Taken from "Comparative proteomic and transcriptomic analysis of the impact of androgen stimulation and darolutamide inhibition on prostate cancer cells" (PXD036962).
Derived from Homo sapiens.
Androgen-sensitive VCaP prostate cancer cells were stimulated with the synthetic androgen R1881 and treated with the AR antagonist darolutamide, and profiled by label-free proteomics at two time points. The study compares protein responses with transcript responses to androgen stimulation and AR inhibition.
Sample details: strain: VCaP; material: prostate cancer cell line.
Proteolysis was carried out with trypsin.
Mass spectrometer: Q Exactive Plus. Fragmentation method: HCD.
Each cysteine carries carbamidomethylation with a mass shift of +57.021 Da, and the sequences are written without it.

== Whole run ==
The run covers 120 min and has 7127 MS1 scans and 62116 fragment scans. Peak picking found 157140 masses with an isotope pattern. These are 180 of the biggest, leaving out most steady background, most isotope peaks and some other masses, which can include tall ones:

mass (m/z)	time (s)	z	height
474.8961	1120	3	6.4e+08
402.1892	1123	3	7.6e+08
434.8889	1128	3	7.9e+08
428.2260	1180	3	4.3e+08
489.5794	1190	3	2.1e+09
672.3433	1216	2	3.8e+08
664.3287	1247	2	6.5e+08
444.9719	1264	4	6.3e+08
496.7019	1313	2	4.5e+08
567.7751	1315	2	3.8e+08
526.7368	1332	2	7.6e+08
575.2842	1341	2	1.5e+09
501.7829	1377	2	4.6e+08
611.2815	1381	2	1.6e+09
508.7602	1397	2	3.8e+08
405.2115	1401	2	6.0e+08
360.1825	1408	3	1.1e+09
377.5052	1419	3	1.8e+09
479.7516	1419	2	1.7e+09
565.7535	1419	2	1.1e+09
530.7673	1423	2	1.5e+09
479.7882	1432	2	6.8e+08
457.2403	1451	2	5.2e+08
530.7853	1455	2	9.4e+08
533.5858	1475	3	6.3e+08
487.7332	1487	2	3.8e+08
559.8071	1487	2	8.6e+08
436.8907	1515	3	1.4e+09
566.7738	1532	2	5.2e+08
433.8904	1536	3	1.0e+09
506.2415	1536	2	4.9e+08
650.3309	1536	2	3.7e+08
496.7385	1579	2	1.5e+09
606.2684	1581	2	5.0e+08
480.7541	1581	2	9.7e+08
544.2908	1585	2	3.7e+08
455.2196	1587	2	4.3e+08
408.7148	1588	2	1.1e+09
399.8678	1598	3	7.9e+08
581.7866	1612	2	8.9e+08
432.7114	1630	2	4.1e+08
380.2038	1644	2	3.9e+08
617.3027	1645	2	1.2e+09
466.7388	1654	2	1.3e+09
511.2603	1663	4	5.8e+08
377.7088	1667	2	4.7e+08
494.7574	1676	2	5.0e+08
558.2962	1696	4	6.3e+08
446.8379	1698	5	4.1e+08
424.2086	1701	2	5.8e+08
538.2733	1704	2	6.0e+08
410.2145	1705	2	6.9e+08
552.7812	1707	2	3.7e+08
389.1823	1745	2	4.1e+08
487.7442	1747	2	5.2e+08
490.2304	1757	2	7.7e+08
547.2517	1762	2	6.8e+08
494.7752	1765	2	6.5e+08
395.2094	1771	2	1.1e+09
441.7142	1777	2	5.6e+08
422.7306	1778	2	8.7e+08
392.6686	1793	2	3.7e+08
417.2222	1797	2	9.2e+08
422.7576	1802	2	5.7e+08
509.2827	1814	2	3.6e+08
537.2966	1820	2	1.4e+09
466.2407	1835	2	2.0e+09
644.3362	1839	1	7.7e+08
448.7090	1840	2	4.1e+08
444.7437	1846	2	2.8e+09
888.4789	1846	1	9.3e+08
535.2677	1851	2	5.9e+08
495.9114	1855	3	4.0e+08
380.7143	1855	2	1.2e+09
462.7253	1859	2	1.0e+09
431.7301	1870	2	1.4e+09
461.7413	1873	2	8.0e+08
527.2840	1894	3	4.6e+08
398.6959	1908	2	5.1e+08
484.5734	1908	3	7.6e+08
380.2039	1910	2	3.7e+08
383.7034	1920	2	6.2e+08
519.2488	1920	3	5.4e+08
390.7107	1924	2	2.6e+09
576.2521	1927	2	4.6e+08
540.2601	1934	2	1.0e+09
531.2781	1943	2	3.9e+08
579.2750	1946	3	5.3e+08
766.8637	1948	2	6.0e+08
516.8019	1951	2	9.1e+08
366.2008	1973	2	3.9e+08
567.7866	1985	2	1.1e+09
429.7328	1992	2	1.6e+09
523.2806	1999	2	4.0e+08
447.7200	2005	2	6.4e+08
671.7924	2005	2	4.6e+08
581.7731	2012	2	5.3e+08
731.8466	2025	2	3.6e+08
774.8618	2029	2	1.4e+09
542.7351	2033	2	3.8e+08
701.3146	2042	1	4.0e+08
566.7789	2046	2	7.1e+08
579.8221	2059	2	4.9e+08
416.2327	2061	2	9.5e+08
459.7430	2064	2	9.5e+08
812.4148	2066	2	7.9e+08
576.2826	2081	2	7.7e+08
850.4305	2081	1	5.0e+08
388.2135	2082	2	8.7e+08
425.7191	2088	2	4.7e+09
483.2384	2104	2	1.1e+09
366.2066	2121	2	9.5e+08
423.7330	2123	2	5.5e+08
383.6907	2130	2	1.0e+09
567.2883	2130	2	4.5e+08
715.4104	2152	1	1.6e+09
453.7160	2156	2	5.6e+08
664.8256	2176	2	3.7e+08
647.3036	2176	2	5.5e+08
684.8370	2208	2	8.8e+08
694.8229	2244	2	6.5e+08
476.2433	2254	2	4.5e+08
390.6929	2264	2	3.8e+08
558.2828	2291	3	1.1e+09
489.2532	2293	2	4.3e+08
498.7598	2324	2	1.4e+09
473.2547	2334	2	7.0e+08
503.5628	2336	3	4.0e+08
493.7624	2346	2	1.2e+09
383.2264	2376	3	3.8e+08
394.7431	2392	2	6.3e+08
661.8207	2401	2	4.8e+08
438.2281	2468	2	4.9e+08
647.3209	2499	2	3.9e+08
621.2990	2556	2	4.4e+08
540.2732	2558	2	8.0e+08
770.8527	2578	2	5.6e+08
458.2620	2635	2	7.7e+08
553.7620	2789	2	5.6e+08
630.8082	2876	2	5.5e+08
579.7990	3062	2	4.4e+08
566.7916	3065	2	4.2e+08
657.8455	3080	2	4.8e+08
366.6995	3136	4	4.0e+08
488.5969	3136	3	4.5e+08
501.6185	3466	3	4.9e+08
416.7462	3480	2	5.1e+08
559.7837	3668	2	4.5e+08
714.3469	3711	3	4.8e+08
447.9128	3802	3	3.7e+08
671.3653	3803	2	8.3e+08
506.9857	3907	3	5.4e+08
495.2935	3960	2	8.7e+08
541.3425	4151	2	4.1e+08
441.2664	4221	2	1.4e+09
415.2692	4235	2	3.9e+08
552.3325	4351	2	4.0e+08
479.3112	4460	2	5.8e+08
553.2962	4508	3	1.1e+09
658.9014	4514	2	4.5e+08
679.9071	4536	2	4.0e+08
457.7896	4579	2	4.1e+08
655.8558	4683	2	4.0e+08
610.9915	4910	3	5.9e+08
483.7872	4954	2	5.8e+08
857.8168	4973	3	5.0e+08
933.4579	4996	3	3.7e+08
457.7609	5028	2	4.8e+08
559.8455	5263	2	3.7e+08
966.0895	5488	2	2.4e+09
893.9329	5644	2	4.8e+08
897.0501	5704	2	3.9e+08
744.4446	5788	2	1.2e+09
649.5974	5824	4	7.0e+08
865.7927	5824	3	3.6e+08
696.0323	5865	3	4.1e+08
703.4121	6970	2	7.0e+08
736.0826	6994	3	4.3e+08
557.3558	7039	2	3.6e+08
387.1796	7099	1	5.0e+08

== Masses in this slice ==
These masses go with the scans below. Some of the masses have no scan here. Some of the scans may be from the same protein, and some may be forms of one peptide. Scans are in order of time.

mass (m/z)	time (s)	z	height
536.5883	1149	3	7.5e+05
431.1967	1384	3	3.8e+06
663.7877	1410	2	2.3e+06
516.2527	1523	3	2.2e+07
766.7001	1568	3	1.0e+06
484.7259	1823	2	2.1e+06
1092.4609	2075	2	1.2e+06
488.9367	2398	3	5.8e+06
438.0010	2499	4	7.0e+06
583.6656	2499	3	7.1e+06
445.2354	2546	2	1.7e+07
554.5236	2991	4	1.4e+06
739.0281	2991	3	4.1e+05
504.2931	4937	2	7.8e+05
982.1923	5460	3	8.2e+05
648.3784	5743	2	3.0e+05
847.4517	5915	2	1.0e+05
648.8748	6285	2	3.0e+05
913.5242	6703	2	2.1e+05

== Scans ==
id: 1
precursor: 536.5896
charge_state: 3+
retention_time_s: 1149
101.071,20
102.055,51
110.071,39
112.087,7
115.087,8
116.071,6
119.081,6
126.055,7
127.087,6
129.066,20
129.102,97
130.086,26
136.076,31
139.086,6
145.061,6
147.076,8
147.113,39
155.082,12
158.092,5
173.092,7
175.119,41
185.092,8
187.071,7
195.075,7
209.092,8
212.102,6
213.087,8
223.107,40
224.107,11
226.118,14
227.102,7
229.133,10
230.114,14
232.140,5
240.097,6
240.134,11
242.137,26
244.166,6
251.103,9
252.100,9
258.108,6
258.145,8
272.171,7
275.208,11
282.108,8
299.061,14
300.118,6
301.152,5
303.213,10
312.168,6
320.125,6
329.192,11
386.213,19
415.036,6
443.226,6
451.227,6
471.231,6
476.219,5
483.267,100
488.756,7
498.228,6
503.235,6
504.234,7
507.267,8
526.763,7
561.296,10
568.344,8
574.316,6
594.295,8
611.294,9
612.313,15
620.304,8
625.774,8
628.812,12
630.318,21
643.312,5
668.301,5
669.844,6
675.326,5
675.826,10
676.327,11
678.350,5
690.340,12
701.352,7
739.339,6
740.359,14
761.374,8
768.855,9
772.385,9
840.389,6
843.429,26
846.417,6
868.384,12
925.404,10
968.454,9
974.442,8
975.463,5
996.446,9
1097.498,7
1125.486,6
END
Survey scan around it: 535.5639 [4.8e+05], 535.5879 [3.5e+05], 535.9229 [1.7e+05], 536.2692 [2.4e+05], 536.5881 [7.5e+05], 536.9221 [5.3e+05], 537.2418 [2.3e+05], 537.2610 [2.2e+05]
Peptide: AGEGRPNGEGAEPGPGR, 99%
Source protein: Zinc finger protein 219 (ZNF219, Q9P2Y4)
Fragment matches:
- y1, 175.119
- y2, 232.140
- y3, 329.192
- y4, 386.213
- y5, 483.267
- y5 2+, 242.137
- y6, 612.313
- y8, 740.359
- y14 2+, 675.826
- y16 2+, 768.855
- b2, 129.066
- b3, 258.108
- b5, 471.231
- b8, 739.339
- b9, 868.384
- b10, 925.404
- b11, 996.446
- b12, 1125.486
- y1-NH3, 158.092
- y3-NH3, 312.168
- y6-H2O, 594.295
- b3-H2O, 240.097
- a2, 101.071
- a3, 230.114
- a9, 840.389
- a11, 968.454
- a12, 1097.498
- internal GPG, 212.102
- imm. E, 102.055
- imm. R-NH3, 112.087
- y14 2+ isotope, 676.327
Likely also present: TQAAAPATEGR, 2+, precursor 536.77. Ions: b3 301.152, b5 443.226, y6 630.318, y7 701.352, y9 843.429

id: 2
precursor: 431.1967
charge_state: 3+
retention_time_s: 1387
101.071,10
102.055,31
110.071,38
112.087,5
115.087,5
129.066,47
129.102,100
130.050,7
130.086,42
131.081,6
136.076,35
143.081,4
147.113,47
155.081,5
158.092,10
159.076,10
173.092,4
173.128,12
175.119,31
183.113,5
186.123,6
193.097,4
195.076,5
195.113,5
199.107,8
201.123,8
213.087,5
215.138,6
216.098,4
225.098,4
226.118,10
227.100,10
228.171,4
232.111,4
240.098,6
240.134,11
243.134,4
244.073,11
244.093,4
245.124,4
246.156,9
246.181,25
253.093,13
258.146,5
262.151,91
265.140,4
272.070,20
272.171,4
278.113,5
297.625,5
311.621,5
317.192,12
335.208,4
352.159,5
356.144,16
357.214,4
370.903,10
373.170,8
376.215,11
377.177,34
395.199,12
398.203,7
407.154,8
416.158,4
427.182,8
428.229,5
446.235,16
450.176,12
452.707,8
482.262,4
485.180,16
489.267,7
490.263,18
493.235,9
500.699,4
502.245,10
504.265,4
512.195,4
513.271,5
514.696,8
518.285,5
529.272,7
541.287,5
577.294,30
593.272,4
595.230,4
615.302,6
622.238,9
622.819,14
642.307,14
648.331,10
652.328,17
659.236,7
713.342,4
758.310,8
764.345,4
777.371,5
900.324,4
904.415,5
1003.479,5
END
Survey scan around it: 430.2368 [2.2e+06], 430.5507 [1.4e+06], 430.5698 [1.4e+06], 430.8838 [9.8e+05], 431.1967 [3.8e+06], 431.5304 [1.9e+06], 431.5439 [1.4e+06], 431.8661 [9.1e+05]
Peptide: QCVDHYNEVK, 99%
Source protein: NADH dehydrogenase [ubiquinone] 1 alpha subcomplex subunit 10, mitochondrial (NDUFA10, O95299)
Fragment matches:
- y1, 147.113
- y2, 246.181
- y4, 489.267
- y5, 652.328
- y6 2+, 395.199
- y7, 904.415
- y7 2+, 452.707
- y8, 1003.479
- y8 2+, 502.245
- y1-H2O, 129.102
- y1-NH3, 130.086
- y2-H2O, 228.171
- y3-H2O, 357.214
- y8-H2O 2+, 493.235
- b2-NH3, 272.070
- b4-H2O, 485.180
- b5-H2O, 622.238
- b5-H2O 2+, 311.621
- b7-NH3, 900.324
- b7-H2O 2+, 450.176
- b8-H2O 2+, 514.696
- a1, 101.071
- internal VDH, 352.159
- internal YNE, 407.154
- internal DHY, 416.158
- internal CVDH, 512.195
- imm. E, 102.055
- imm. H, 110.071
- imm. Y, 136.076
Likely also present: TGKPEEASLDSR, 3+, precursor 430.55. Ions: b2 159.076, y1 175.119, y2 262.151, y3 377.177, y4 490.263, y5 577.294, b6 642.307, y6 648.331, b7 713.342, y7 777.371

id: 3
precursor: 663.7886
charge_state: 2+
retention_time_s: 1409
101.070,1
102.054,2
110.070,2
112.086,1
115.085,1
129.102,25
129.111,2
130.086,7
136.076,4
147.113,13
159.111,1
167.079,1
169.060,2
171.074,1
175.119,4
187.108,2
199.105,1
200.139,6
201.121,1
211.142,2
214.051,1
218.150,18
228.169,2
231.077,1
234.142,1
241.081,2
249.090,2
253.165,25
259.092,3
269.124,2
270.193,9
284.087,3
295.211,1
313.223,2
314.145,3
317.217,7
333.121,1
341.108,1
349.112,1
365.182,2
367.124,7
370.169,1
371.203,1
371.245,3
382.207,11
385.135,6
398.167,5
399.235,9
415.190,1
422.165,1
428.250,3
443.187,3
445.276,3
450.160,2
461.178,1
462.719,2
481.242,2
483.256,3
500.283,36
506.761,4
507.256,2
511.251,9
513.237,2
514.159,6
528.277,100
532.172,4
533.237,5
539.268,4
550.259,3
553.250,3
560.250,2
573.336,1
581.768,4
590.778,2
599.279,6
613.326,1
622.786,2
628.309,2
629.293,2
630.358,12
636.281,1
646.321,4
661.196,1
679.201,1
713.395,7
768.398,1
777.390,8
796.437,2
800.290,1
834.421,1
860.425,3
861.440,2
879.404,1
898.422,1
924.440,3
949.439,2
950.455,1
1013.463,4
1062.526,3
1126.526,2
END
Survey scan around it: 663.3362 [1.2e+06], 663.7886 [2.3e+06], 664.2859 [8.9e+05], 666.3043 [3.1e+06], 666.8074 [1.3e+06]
Peptide: EGDTM[Oxidation]M[Oxidation]GQQVAK, 99%
Source protein: Prostaglandin reductase 1 (PTGR1, Q14914)
Fragment matches:
- y1, 147.113
- y2, 218.150
- y3, 317.217
- y4, 445.276
- y5, 573.336
- y6, 630.358
- y7, 777.390
- y8 2+, 462.719
- y9 2+, 513.237
- y1-H2O, 129.102
- y1-NH3, 130.086
- y2-H2O, 200.139
- y2-NH3, 201.121
- y4-NH3, 428.250
- y6-NH3, 613.326
- y7-CH4SO, 713.395
- y8-CH4SO, 860.425
- y9-CH4SO 2+, 481.242
- b2-H2O, 169.060
- b3-H2O, 284.087
- b4-H2O, 385.135
- b5-H2O, 532.172
- b6-H2O, 679.201
- a1, 102.054
- internal GQQ, 314.145
- internal M[Oxidation]GQ, 333.121
- internal M[Oxidation]GQQ, 461.178
- imm. Q, 101.070

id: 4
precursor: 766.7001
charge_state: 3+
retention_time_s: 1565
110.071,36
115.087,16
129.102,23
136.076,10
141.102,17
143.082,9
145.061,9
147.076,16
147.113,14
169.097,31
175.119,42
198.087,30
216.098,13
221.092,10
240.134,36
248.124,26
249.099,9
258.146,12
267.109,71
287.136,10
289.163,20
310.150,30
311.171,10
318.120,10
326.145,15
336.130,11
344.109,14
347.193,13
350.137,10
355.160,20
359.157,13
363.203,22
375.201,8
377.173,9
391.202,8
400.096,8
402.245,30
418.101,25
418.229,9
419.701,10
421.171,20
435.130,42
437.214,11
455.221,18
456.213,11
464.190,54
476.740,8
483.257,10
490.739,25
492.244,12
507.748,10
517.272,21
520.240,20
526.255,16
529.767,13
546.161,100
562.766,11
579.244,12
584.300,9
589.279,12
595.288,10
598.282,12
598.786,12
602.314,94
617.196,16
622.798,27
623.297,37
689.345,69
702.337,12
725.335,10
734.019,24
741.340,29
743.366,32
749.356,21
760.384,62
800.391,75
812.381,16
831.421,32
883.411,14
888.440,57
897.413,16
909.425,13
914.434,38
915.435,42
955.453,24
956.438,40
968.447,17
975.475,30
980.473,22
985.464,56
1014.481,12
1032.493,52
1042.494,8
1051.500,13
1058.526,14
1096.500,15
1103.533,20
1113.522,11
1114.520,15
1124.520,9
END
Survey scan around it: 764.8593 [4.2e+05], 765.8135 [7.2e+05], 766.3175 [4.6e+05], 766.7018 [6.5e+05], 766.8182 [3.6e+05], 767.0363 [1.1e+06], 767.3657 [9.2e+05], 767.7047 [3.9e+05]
Peptide: GSAPAADKEEPAAAGSGAASPSAAEK, 99%
Source protein: Myristoylated alanine-rich C-kinase substrate (MARCKS, P29966)
Fragment matches:
- y1, 147.113
- y3, 347.193
- y4, 418.229
- y6, 602.314
- y7, 689.345
- y8, 760.384
- y9, 831.421
- y10, 888.440
- y11, 975.475
- y12, 1032.493
- y13, 1103.533
- b2, 145.061
- b3, 216.098
- b6, 455.221
- b10, 956.438
- b12, 1124.520
- b12 2+, 562.766
- b13 2+, 598.282
- b21 2+, 897.413
- y1-H2O, 129.102
- y2-H2O, 258.146
- y6-H2O, 584.300
- y8-NH3, 743.366
- y12-H2O, 1014.481
- y12-H2O 2+, 507.748
- b3-H2O, 198.087
- b6-H2O, 437.214
- b13-H2O 2+, 589.279
- b17-H2O 2+, 725.335
- internal APA, 240.134
- internal AAGS, 287.136
- internal APAA, 311.171
- internal PAAD, 355.160
- internal SAAE, 359.157
- internal PAADK, 483.257
- b13 2+ isotope, 598.786

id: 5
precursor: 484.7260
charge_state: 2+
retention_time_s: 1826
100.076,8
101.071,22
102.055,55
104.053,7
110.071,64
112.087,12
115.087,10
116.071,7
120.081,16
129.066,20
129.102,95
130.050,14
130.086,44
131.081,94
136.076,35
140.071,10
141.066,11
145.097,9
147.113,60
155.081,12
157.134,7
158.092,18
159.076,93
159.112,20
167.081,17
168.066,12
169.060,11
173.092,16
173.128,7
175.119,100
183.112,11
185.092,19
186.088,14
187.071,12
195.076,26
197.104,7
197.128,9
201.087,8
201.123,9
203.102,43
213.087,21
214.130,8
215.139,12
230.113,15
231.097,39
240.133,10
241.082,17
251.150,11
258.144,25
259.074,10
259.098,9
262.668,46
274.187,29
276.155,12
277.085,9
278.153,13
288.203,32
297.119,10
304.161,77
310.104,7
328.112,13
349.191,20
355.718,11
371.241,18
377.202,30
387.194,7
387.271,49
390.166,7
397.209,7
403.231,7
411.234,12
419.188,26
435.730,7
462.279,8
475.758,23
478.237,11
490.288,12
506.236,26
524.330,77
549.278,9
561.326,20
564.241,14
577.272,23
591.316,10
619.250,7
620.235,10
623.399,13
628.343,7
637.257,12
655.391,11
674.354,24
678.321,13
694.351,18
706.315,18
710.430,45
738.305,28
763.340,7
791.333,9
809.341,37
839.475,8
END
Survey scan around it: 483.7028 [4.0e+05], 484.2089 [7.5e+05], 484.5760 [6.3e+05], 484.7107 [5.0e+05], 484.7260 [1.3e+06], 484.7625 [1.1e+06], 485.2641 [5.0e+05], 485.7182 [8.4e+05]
Peptide: TEM[Oxidation]EIAMK, 90%
Source protein: RUN and FYVE domain-containing protein 1 (RUFY1, Q96T51)
Fragment matches:
- y1, 147.113
- y2, 278.153
- y3, 349.191
- y4, 462.279
- y5, 591.316
- b2, 231.097
- y1-H2O, 129.102
- y1-NH3, 130.086
- y6-CH4SO, 674.354
- b2-H2O, 213.087
- a2, 203.102
- imm. E, 102.055
- imm. M, 104.053
Likely also present: EESVHLVR, 2+, precursor 484.76. Ions: y1 175.119, y2 274.187, y3 387.271, y4 524.330, y5 623.399, y6 710.430, y7 839.475

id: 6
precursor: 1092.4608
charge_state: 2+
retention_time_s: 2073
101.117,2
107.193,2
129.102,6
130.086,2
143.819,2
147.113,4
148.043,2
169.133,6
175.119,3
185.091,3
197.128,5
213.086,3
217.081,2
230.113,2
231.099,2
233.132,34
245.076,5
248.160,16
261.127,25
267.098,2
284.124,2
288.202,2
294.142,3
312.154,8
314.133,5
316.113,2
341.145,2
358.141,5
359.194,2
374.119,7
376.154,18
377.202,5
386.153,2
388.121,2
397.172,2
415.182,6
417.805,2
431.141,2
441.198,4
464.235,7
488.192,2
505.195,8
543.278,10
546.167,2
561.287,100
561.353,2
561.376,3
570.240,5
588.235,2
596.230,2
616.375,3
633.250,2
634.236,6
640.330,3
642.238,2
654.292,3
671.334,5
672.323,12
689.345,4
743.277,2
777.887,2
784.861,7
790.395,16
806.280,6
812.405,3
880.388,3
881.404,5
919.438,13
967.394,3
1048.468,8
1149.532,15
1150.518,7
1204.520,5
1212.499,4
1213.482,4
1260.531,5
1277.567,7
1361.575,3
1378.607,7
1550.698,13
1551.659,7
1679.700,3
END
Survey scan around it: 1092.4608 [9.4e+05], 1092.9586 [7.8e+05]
Peptide: M[Oxidation]LDEEGDTQTEETQPSETK, 99%
Source protein: Eukaryotic translation initiation factor 2 subunit 2 (EIF2S2, P20042)
Fragment matches:
- y1, 147.113
- y2, 248.160
- y3, 377.202
- y4, 464.235
- y5, 561.287
- y6, 689.345
- y7, 790.395
- y8, 919.438
- y9, 1048.468
- y10, 1149.532
- y11, 1277.567
- y12, 1378.607
- y14, 1550.698
- y15, 1679.700
- b2, 261.127
- b3, 376.154
- b4, 505.195
- b5, 634.236
- b7, 806.280
- y1-H2O, 129.102
- y1-NH3, 130.086
- y3-H2O, 359.194
- y5-H2O, 543.278
- y6-H2O, 671.334
- y6-NH3, 672.323
- b2-CH4SO, 197.128
- b3-CH4SO, 312.154
- b3-H2O, 358.141
- b4-CH4SO, 441.198
- b5-CH4SO, 570.240
- a2, 233.132
- internal PS, 185.091
- internal TE-H2O, 213.086
- internal DT, 217.081
- internal TQ, 230.113
- internal TE, 231.099
- internal DE, 245.076
- internal PSE, 314.133
- internal EEG, 316.113
- internal DEE, 374.119
- internal PSET, 415.182
- internal DEEG, 431.141

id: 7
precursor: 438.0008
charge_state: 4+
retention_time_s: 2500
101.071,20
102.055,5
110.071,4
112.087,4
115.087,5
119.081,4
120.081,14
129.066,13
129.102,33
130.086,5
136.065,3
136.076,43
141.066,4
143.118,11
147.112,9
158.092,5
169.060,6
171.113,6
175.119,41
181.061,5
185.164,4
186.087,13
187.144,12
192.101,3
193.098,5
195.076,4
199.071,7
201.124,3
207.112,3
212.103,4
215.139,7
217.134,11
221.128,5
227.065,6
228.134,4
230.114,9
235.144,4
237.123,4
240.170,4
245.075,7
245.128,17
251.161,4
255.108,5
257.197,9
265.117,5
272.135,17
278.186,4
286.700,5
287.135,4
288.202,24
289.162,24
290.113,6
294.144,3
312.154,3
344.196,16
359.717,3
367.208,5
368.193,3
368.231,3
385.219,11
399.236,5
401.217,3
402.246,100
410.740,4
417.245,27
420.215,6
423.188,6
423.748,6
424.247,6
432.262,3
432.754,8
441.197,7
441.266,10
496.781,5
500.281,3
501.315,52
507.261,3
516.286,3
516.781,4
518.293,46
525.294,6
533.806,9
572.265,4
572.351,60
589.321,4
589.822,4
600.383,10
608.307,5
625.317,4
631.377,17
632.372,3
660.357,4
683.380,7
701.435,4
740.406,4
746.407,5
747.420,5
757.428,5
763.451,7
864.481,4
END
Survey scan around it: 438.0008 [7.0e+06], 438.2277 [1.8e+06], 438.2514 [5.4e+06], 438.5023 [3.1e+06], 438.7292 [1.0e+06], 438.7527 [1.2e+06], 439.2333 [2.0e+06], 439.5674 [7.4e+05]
Peptide: KKPFVYTQGQAVLNR, 99%
Source protein: Aminopeptidase B (RNPEP, Q9H4A4)
Fragment matches:
- y1, 175.119
- y2, 289.162
- y3, 402.246
- y5, 572.351
- y7, 757.428
- b2, 257.197
- b2 2+, 129.102
- b4, 501.315
- b4 2+, 251.161
- b5, 600.383
- b6, 763.451
- b7 2+, 432.754
- b8 2+, 496.781
- b9 2+, 525.294
- b10 2+, 589.321
- y1-NH3, 158.092
- y2-NH3, 272.135
- y3-NH3, 385.219
- y6-NH3, 683.380
- y7-NH3, 740.406
- b2-NH3, 240.170
- b7-H2O 2+, 423.748
- b9-H2O 2+, 516.286
- b9-NH3 2+, 516.781
- internal AV-CO, 143.118
- internal AV, 171.113
- internal QG, 186.087
- internal TQ-H2O, 212.103
- internal PF-CO, 217.134
- internal LN, 228.134
- internal TQ, 230.114
- internal YT-CO, 237.123
- internal PF, 245.128
- internal YT, 265.117
- internal TQG, 287.135
- internal PFV, 344.196
- internal PFVY, 507.261
- internal PFVYT, 608.307
- imm. Q, 101.071
- imm. R-NH3, 112.087
- imm. F, 120.081
- imm. Y, 136.076
- b10 2+ isotope, 589.822
Likely also present: EDLTEIR, 2+, precursor 438.23. Ions: b2 245.075, y2 288.202, y3 417.245, y4 518.293, y5 631.377, y6 746.407

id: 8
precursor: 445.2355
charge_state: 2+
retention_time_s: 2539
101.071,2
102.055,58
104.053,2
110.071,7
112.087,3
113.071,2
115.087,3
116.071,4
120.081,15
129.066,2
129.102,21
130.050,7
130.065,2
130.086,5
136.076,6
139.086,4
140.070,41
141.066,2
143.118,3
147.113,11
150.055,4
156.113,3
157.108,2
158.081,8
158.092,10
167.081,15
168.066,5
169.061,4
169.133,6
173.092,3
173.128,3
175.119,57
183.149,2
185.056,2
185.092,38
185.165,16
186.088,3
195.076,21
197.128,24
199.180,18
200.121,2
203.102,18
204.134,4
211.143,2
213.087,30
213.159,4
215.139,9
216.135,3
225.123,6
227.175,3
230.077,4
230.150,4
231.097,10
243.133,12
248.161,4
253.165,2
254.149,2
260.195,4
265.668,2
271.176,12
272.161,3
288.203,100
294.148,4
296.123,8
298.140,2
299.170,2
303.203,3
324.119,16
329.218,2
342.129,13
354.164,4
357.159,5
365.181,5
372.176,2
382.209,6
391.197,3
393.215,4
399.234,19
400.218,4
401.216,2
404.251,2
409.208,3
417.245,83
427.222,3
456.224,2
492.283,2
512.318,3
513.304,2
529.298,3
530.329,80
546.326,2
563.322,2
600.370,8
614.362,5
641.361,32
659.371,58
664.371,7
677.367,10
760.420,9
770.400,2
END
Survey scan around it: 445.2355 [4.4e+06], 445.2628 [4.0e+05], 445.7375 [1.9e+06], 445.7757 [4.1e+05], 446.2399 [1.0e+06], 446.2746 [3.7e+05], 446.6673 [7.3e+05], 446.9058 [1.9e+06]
Peptide: ETELELR, 99%
Source protein: Dynactin subunit 1 (DCTN1, Q14203)
Fragment matches:
- y1, 175.119
- y2, 288.203
- y3, 417.245
- y4, 530.329
- y4 2+, 265.668
- y5, 659.371
- y6, 760.420
- b2, 231.097
- y1-H2O, 157.108
- y1-NH3, 158.092
- y2-NH3, 271.176
- y3-H2O, 399.234
- y3-NH3, 400.218
- y4-H2O, 512.318
- y4-NH3, 513.304
- y5-H2O, 641.361
- b2-H2O, 213.087
- b3-H2O, 342.129
- a1, 102.055
- a2, 203.102
- internal EL-CO, 215.139
- internal EL-H2O, 225.123
- internal EL, 243.133
- internal ELE-H2O, 354.164
- internal ELE, 372.176
- imm. R-NH3, 112.087

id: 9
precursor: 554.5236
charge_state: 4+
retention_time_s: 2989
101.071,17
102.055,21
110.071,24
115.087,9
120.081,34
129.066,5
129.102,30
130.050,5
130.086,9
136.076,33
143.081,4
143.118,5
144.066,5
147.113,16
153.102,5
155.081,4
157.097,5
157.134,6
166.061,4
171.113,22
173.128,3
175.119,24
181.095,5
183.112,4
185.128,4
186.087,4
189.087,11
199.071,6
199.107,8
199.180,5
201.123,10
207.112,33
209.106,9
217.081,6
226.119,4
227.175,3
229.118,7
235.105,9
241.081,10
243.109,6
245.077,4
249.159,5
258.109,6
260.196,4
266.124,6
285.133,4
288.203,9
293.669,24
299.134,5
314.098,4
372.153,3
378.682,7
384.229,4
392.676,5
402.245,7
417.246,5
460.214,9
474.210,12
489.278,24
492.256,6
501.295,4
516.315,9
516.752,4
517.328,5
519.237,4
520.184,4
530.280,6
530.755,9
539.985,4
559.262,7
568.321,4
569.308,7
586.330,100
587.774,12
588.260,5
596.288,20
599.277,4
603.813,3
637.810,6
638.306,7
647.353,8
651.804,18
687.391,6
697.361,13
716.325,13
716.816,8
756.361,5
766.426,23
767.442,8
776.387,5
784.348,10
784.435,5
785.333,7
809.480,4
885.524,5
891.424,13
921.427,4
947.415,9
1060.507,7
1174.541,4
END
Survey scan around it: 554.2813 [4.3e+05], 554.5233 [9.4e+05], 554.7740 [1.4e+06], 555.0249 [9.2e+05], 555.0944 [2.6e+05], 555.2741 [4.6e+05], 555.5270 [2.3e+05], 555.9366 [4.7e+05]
Peptide: SFFHQHYLGGQEPTPSNIR, 99%
Source protein: Large proline-rich protein BAG6 (BAG6, P46379)
Fragment matches:
- y1, 175.119
- y2, 288.203
- y3, 402.245
- y4, 489.278
- y5, 586.330
- y5 2+, 293.669
- y7, 784.435
- b2, 235.105
- b4, 519.237
- b6, 784.348
- b6 2+, 392.676
- b7, 947.415
- b7 2+, 474.210
- b8, 1060.507
- b8 2+, 530.755
- b9 2+, 559.262
- b10, 1174.541
- b10 2+, 587.774
- b11 2+, 651.804
- b12 2+, 716.325
- y5-H2O, 568.321
- y5-NH3, 569.308
- y7-H2O, 766.426
- y14-NH3 2+, 776.387
- a2, 207.112
- a6, 756.361
- internal LG-CO, 143.118
- internal LG, 171.113
- internal PT-H2O, 181.095
- internal GQ, 186.087
- internal PT, 199.107
- internal GGQ, 243.109
- internal QE, 258.109
- internal HQ, 266.124
- internal FH, 285.133
- internal PSN, 299.134
- internal GGQE, 372.153
- imm. Q, 101.071
- imm. E, 102.055
- imm. H, 110.071
- imm. F, 120.081
- imm. Y, 136.076

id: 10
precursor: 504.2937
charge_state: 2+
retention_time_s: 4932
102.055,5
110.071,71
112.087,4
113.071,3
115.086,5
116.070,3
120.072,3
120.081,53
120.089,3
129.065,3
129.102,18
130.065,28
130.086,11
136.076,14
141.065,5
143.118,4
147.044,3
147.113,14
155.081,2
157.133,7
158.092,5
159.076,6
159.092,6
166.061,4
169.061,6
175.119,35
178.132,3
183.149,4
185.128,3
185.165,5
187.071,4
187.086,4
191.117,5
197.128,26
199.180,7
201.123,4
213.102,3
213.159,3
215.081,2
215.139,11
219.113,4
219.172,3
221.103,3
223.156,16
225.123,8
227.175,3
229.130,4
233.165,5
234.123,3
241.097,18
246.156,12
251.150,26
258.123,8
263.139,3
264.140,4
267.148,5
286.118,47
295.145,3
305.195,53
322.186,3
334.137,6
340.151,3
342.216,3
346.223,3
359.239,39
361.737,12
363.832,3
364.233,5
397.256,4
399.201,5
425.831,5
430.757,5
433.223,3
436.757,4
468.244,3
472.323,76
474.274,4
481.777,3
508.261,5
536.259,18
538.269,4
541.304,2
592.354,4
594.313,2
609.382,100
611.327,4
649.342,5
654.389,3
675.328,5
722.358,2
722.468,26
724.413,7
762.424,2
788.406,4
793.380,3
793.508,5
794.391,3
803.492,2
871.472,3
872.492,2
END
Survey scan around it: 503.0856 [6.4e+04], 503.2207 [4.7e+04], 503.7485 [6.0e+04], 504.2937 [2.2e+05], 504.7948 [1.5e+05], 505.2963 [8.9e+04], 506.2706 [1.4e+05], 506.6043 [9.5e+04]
Peptide: [Formyl]-WALHILAR, 90%
Source protein: Importin-7 (IPO7, O95373)
Fragment matches:
- y1, 175.119
- y2, 246.156
- y3, 359.239
- y4, 472.323
- y5, 609.382
- y5 2+, 305.195
- y6, 722.468
- y6 2+, 361.737
- y7, 793.508
- y7 2+, 397.256
- b1, 215.081
- b2, 286.118
- b3, 399.201
- b4, 536.259
- b5, 649.342
- b6, 762.424
- y1-NH3, 158.092
- y2-NH3, 229.130
- y3-NH3, 342.216
- y5-NH3, 592.354
- a1, 187.086
- a2, 258.123
- internal AL-CO, 157.133
- internal AL, 185.128
- internal IL-CO, 199.180
- internal LH-CO, 223.156
- internal IL, 227.175
- internal LH, 251.150
- internal ALH, 322.186
- internal LHI, 364.233
- imm. H, 110.071
- imm. R-NH3, 112.087
- imm. W, 159.092

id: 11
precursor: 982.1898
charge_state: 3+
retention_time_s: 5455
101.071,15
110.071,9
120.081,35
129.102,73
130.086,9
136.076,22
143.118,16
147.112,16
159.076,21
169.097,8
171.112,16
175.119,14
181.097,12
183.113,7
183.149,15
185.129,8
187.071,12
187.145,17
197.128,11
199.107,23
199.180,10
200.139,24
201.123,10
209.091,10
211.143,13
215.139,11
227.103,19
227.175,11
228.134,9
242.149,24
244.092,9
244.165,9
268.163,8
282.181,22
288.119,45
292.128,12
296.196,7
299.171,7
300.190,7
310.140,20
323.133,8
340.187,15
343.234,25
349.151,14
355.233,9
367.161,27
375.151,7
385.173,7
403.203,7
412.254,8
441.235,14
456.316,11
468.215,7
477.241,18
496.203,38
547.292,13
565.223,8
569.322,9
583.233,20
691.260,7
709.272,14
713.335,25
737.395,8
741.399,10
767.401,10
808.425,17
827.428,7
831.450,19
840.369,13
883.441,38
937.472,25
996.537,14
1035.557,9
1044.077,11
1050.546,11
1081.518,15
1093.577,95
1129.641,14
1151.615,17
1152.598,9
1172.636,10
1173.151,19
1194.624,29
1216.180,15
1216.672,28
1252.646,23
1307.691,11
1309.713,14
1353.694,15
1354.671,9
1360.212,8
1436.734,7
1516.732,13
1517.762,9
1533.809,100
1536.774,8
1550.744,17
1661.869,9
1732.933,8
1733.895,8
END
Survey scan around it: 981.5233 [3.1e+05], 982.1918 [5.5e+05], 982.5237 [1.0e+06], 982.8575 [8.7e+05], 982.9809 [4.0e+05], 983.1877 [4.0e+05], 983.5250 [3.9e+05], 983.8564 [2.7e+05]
Peptide: EPTGESSGLQLLAKPELTPLGIFYNNR, 99%
Source protein: Cell surface hyaluronidase CEMIP2 (CEMIP2, Q9UHN6)
Fragment matches:
- y1, 175.119
- y3, 403.203
- y5, 713.335
- y7, 883.441
- y8, 996.537
- y9, 1093.577
- y9 2+, 547.292
- y10, 1194.624
- y11, 1307.691
- y12, 1436.734
- y13, 1533.809
- y13 2+, 767.401
- y14, 1661.869
- y14 2+, 831.450
- y15, 1732.933
- y18 2+, 1044.077
- y21 2+, 1172.636
- y22 2+, 1216.180
- b2, 227.103
- b4, 385.173
- y18-NH3 2+, 1035.557
- b2-H2O, 209.091
- b3-H2O, 310.140
- b4-H2O, 367.161
- b5-H2O, 496.203
- b6-H2O, 583.233
- b9-H2O, 840.369
- b11-H2O, 1081.518
- b17-NH3, 1733.895
- a2, 199.107
- internal GL-CO, 143.118
- internal TG, 159.076
- internal GL, 171.112
- internal PL-CO, 183.149
- internal LA, 185.129
- internal GE, 187.071
- internal LT-CO, 187.145
- internal LT-H2O, 197.128
- internal LL-CO, 199.180
- internal AK, 200.139
- internal PL, 211.143
- internal LT, 215.139
- internal LL, 227.175
- internal LQ, 242.149
- internal PLG, 268.163
- internal TGE, 288.119
- internal GLQ, 299.171
- internal PEL, 340.187
- internal LQL, 355.233
- internal TGES, 375.151
- internal GLQL, 412.254
- internal PELT, 441.235
- imm. Q, 101.071
- imm. F, 120.081
- imm. Y, 136.076
- y22 2+ isotope, 1216.672
Likely also present: FAGGDYTTTIEAFISASGR, 2+, precursor 982.47. Ions: y5 477.241, y7 737.395, y8 808.425, y9 937.472, y12 1252.646, y13 1353.694

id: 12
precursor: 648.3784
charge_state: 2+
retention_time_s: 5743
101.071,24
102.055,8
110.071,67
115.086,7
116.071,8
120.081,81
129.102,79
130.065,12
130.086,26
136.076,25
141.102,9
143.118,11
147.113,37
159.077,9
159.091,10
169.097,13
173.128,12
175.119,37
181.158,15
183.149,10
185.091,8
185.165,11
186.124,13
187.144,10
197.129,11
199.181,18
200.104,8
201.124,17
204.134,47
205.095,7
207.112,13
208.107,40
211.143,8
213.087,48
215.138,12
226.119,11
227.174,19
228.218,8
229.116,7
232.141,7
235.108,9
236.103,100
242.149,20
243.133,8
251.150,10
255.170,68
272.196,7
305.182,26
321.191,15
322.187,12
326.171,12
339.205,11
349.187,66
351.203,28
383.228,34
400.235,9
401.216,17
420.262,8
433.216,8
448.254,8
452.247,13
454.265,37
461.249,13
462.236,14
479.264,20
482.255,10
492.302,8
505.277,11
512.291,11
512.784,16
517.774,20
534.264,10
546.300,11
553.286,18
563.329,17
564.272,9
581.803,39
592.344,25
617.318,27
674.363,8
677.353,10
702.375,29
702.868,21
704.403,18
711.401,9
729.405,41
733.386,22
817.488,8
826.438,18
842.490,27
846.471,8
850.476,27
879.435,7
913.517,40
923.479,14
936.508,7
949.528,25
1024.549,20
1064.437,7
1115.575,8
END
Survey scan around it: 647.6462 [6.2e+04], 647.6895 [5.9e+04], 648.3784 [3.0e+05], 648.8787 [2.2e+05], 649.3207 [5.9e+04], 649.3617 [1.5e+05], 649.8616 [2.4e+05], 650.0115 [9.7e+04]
Peptide: [Formyl]-ILQALHLQFGK, 90%
Source protein: Bifunctional UDP-N-acetylglucosamine 2-epimerase/N-acetylmannosamine kinase (GNE, Q9Y223)
Fragment matches:
- y1, 147.113
- y2, 204.134
- y3, 351.203
- y4, 479.264
- y5, 592.344
- y6, 729.405
- y7, 842.490
- y8, 913.517
- b2, 255.170
- b3, 383.228
- b4, 454.265
- b6, 704.403
- b7, 817.488
- y1-H2O, 129.102
- y1-NH3, 130.086
- y2-H2O, 186.124
- y4-H2O, 461.249
- y4-NH3, 462.236
- y9-NH3, 1024.549
- y9-NH3 2+, 512.784
- a2, 227.174
- internal ALH, 322.187
- imm. Q, 101.071
- imm. H, 110.071
- imm. F, 120.081

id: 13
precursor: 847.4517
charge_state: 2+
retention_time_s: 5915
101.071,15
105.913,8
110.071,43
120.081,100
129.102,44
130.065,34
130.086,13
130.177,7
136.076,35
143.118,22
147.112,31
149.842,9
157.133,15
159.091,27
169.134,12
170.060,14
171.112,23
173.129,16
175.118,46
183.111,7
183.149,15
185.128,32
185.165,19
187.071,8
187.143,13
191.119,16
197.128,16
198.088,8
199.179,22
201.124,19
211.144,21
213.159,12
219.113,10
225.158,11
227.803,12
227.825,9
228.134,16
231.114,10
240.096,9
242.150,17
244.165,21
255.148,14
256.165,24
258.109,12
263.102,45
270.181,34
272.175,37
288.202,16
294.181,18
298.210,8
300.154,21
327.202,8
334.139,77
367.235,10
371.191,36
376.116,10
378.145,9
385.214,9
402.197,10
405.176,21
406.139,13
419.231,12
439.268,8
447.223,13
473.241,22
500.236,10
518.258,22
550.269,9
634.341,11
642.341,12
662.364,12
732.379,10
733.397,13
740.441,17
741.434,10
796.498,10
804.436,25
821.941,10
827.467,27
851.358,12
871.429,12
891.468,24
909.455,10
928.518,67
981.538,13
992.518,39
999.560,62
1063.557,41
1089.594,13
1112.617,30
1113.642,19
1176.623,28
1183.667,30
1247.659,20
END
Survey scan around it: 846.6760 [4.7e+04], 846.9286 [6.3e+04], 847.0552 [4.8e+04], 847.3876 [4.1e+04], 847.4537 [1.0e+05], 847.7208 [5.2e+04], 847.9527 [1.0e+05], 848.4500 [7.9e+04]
Peptide: FDALALATSAALM[Oxidation]NIR, 99%
Source protein: Bifunctional UDP-N-acetylglucosamine 2-epimerase/N-acetylmannosamine kinase (GNE, Q9Y223)
Fragment matches:
- y1, 175.118
- y2, 288.202
- y5, 662.364
- y6, 733.397
- y7, 804.436
- y8, 891.468
- y9, 992.518
- y10, 1063.557
- b2, 263.102
- b3, 334.139
- b4, 447.223
- b5, 518.258
- y3-NH3, 385.214
- y7-CH4SO, 740.441
- y8-CH4SO, 827.467
- y9-CH4SO, 928.518
- y10-CH4SO, 999.560
- a4, 419.231
- internal ALA, 256.165
- internal LAL, 298.210
- internal DAL, 300.154
- internal DALA, 371.191
- imm. F, 120.081

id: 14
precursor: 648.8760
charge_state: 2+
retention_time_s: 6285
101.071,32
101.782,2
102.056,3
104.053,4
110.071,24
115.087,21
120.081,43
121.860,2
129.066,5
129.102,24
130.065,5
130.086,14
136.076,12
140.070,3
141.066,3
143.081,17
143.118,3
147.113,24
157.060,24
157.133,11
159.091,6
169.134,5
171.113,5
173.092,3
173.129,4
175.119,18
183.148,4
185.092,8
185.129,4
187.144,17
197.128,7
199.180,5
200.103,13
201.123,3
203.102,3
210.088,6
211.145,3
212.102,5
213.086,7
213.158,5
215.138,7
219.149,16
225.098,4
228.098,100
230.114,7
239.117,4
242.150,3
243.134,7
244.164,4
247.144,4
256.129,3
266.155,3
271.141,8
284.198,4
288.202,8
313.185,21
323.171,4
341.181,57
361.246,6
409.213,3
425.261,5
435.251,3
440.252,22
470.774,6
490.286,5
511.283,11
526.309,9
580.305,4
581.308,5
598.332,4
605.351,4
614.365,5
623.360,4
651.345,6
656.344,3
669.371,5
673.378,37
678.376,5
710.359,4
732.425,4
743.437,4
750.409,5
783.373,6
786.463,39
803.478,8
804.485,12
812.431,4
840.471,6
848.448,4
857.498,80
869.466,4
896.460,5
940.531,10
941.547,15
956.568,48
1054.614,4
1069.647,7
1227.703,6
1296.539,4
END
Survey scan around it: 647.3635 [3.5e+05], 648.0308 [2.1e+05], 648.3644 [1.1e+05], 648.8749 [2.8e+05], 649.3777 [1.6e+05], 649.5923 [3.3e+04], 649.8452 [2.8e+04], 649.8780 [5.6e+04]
Peptide: [Formyl]-QALVAIFTHLR, 90%
Source protein: Cytoplasmic dynein 1 heavy chain 1 (DYNC1H1, Q14204)
Fragment matches:
- y1, 175.119
- y2, 288.202
- y3, 425.261
- y4, 526.309
- y5, 673.378
- y6, 786.463
- y7, 857.498
- y8, 956.568
- y9, 1069.647
- b1, 157.060
- b2, 228.098
- b3, 341.181
- b4, 440.252
- b5, 511.283
- y5-NH3, 656.344
- y7-NH3, 840.471
- b2-H2O, 210.088
- b3-H2O, 323.171
- a1, 129.066
- a2, 200.103
- a3, 313.185
- internal VA-CO, 143.118
- internal AL-CO, 157.133
- internal VA, 171.113
- internal AL, 185.129
- internal LV, 213.158
- internal ALV, 284.198
- imm. Q, 101.071
- imm. H, 110.071
- imm. F, 120.081

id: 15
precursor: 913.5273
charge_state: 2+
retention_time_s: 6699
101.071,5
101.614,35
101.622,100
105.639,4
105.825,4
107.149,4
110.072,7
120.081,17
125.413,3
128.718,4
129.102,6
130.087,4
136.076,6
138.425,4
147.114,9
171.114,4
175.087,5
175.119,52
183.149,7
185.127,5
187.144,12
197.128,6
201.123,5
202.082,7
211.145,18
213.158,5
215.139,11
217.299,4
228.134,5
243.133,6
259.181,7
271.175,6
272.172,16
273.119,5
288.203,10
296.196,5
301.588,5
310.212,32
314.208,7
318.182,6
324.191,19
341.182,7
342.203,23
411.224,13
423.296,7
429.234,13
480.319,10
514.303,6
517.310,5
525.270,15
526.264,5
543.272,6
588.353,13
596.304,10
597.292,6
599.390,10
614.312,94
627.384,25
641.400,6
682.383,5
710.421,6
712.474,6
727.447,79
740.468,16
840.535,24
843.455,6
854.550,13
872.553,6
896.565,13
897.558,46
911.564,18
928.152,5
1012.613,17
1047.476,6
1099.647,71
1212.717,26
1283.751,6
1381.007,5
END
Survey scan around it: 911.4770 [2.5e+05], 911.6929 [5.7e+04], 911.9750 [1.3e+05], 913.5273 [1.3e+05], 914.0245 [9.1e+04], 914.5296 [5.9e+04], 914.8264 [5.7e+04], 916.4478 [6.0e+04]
Peptide: [Formyl]-LSLSNAISTALPLTQLR, 80% or LSLS[Formyl]NAISTALPLTQLR, 5%
The doubt is over which residue is modified.
Source protein: Cytoplasmic dynein 1 heavy chain 1 (DYNC1H1, Q14204)
Fragment matches (best match):
- y1, 175.119
- y2, 288.203
- y4, 517.310
- y6, 727.447
- y7, 840.535
- y8, 911.564
- y9, 1012.613
- y10, 1099.647
- y11, 1212.717
- y12, 1283.751
- b3, 342.203
- b4, 429.234
- b5, 543.272
- b6, 614.312
- y2-NH3, 271.175
- y6-NH3, 710.421
- b3-H2O, 324.191
- b4-H2O, 411.224
- b5-H2O, 525.270
- b6-H2O, 596.304
- b6-NH3, 597.292
- a2, 201.123
- a3, 314.208
- internal LP-CO, 183.149
- internal AI, 185.127
- internal LT-CO, 187.144
- internal LT-H2O, 197.128
- internal SN, 202.082
- internal LP, 211.145
- internal LT, 215.139
- internal SNA, 273.119
- imm. Q, 101.071

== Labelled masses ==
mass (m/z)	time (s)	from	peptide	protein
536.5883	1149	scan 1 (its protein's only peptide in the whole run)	AGEGRPNGEGAEPGPGR	ZNF219 (rests on one peptide)
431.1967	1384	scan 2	QCVDHYNEVK	NDUFA10
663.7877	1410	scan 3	EGDTM[Oxidation]M[Oxidation]GQQVAK	PTGR1
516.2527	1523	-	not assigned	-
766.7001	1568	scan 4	GSAPAADKEEPAAAGSGAASPSAAEK	MARCKS
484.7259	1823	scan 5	TEM[Oxidation]EIAMK	RUFY1
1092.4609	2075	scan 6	M[Oxidation]LDEEGDTQTEETQPSETK	EIF2S2
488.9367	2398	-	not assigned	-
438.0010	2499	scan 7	KKPFVYTQGQAVLNR	RNPEP
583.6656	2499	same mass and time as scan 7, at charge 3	KKPFVYTQGQAVLNR	RNPEP
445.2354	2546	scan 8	ETELELR	DCTN1
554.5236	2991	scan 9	SFFHQHYLGGQEPTPSNIR	BAG6
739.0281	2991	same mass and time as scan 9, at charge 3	SFFHQHYLGGQEPTPSNIR	BAG6
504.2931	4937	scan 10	[Formyl]-WALHILAR	IPO7
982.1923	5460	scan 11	EPTGESSGLQLLAKPELTPLGIFYNNR	CEMIP2
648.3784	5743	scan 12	[Formyl]-ILQALHLQFGK	GNE
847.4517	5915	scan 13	FDALALATSAALM[Oxidation]NIR	GNE
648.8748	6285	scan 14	[Formyl]-QALVAIFTHLR	DYNC1H1
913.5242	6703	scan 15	[Formyl]-LSLSNAISTALPLTQLR (site uncertain)	DYNC1H1

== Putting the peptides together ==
- Scans 12 and 13: 2 peptides of Bifunctional UDP-N-acetylglucosamine 2-epimerase/N-acetylmannosamine kinase (GNE, Q9Y223). These scans cover residues 114-129 and 343-353 of its 722 residues.
- Scans 14 and 15: 2 peptides of Cytoplasmic dynein 1 heavy chain 1 (DYNC1H1, Q14204). These scans cover residues 355-365 and 4575-4591 of its 4646 residues.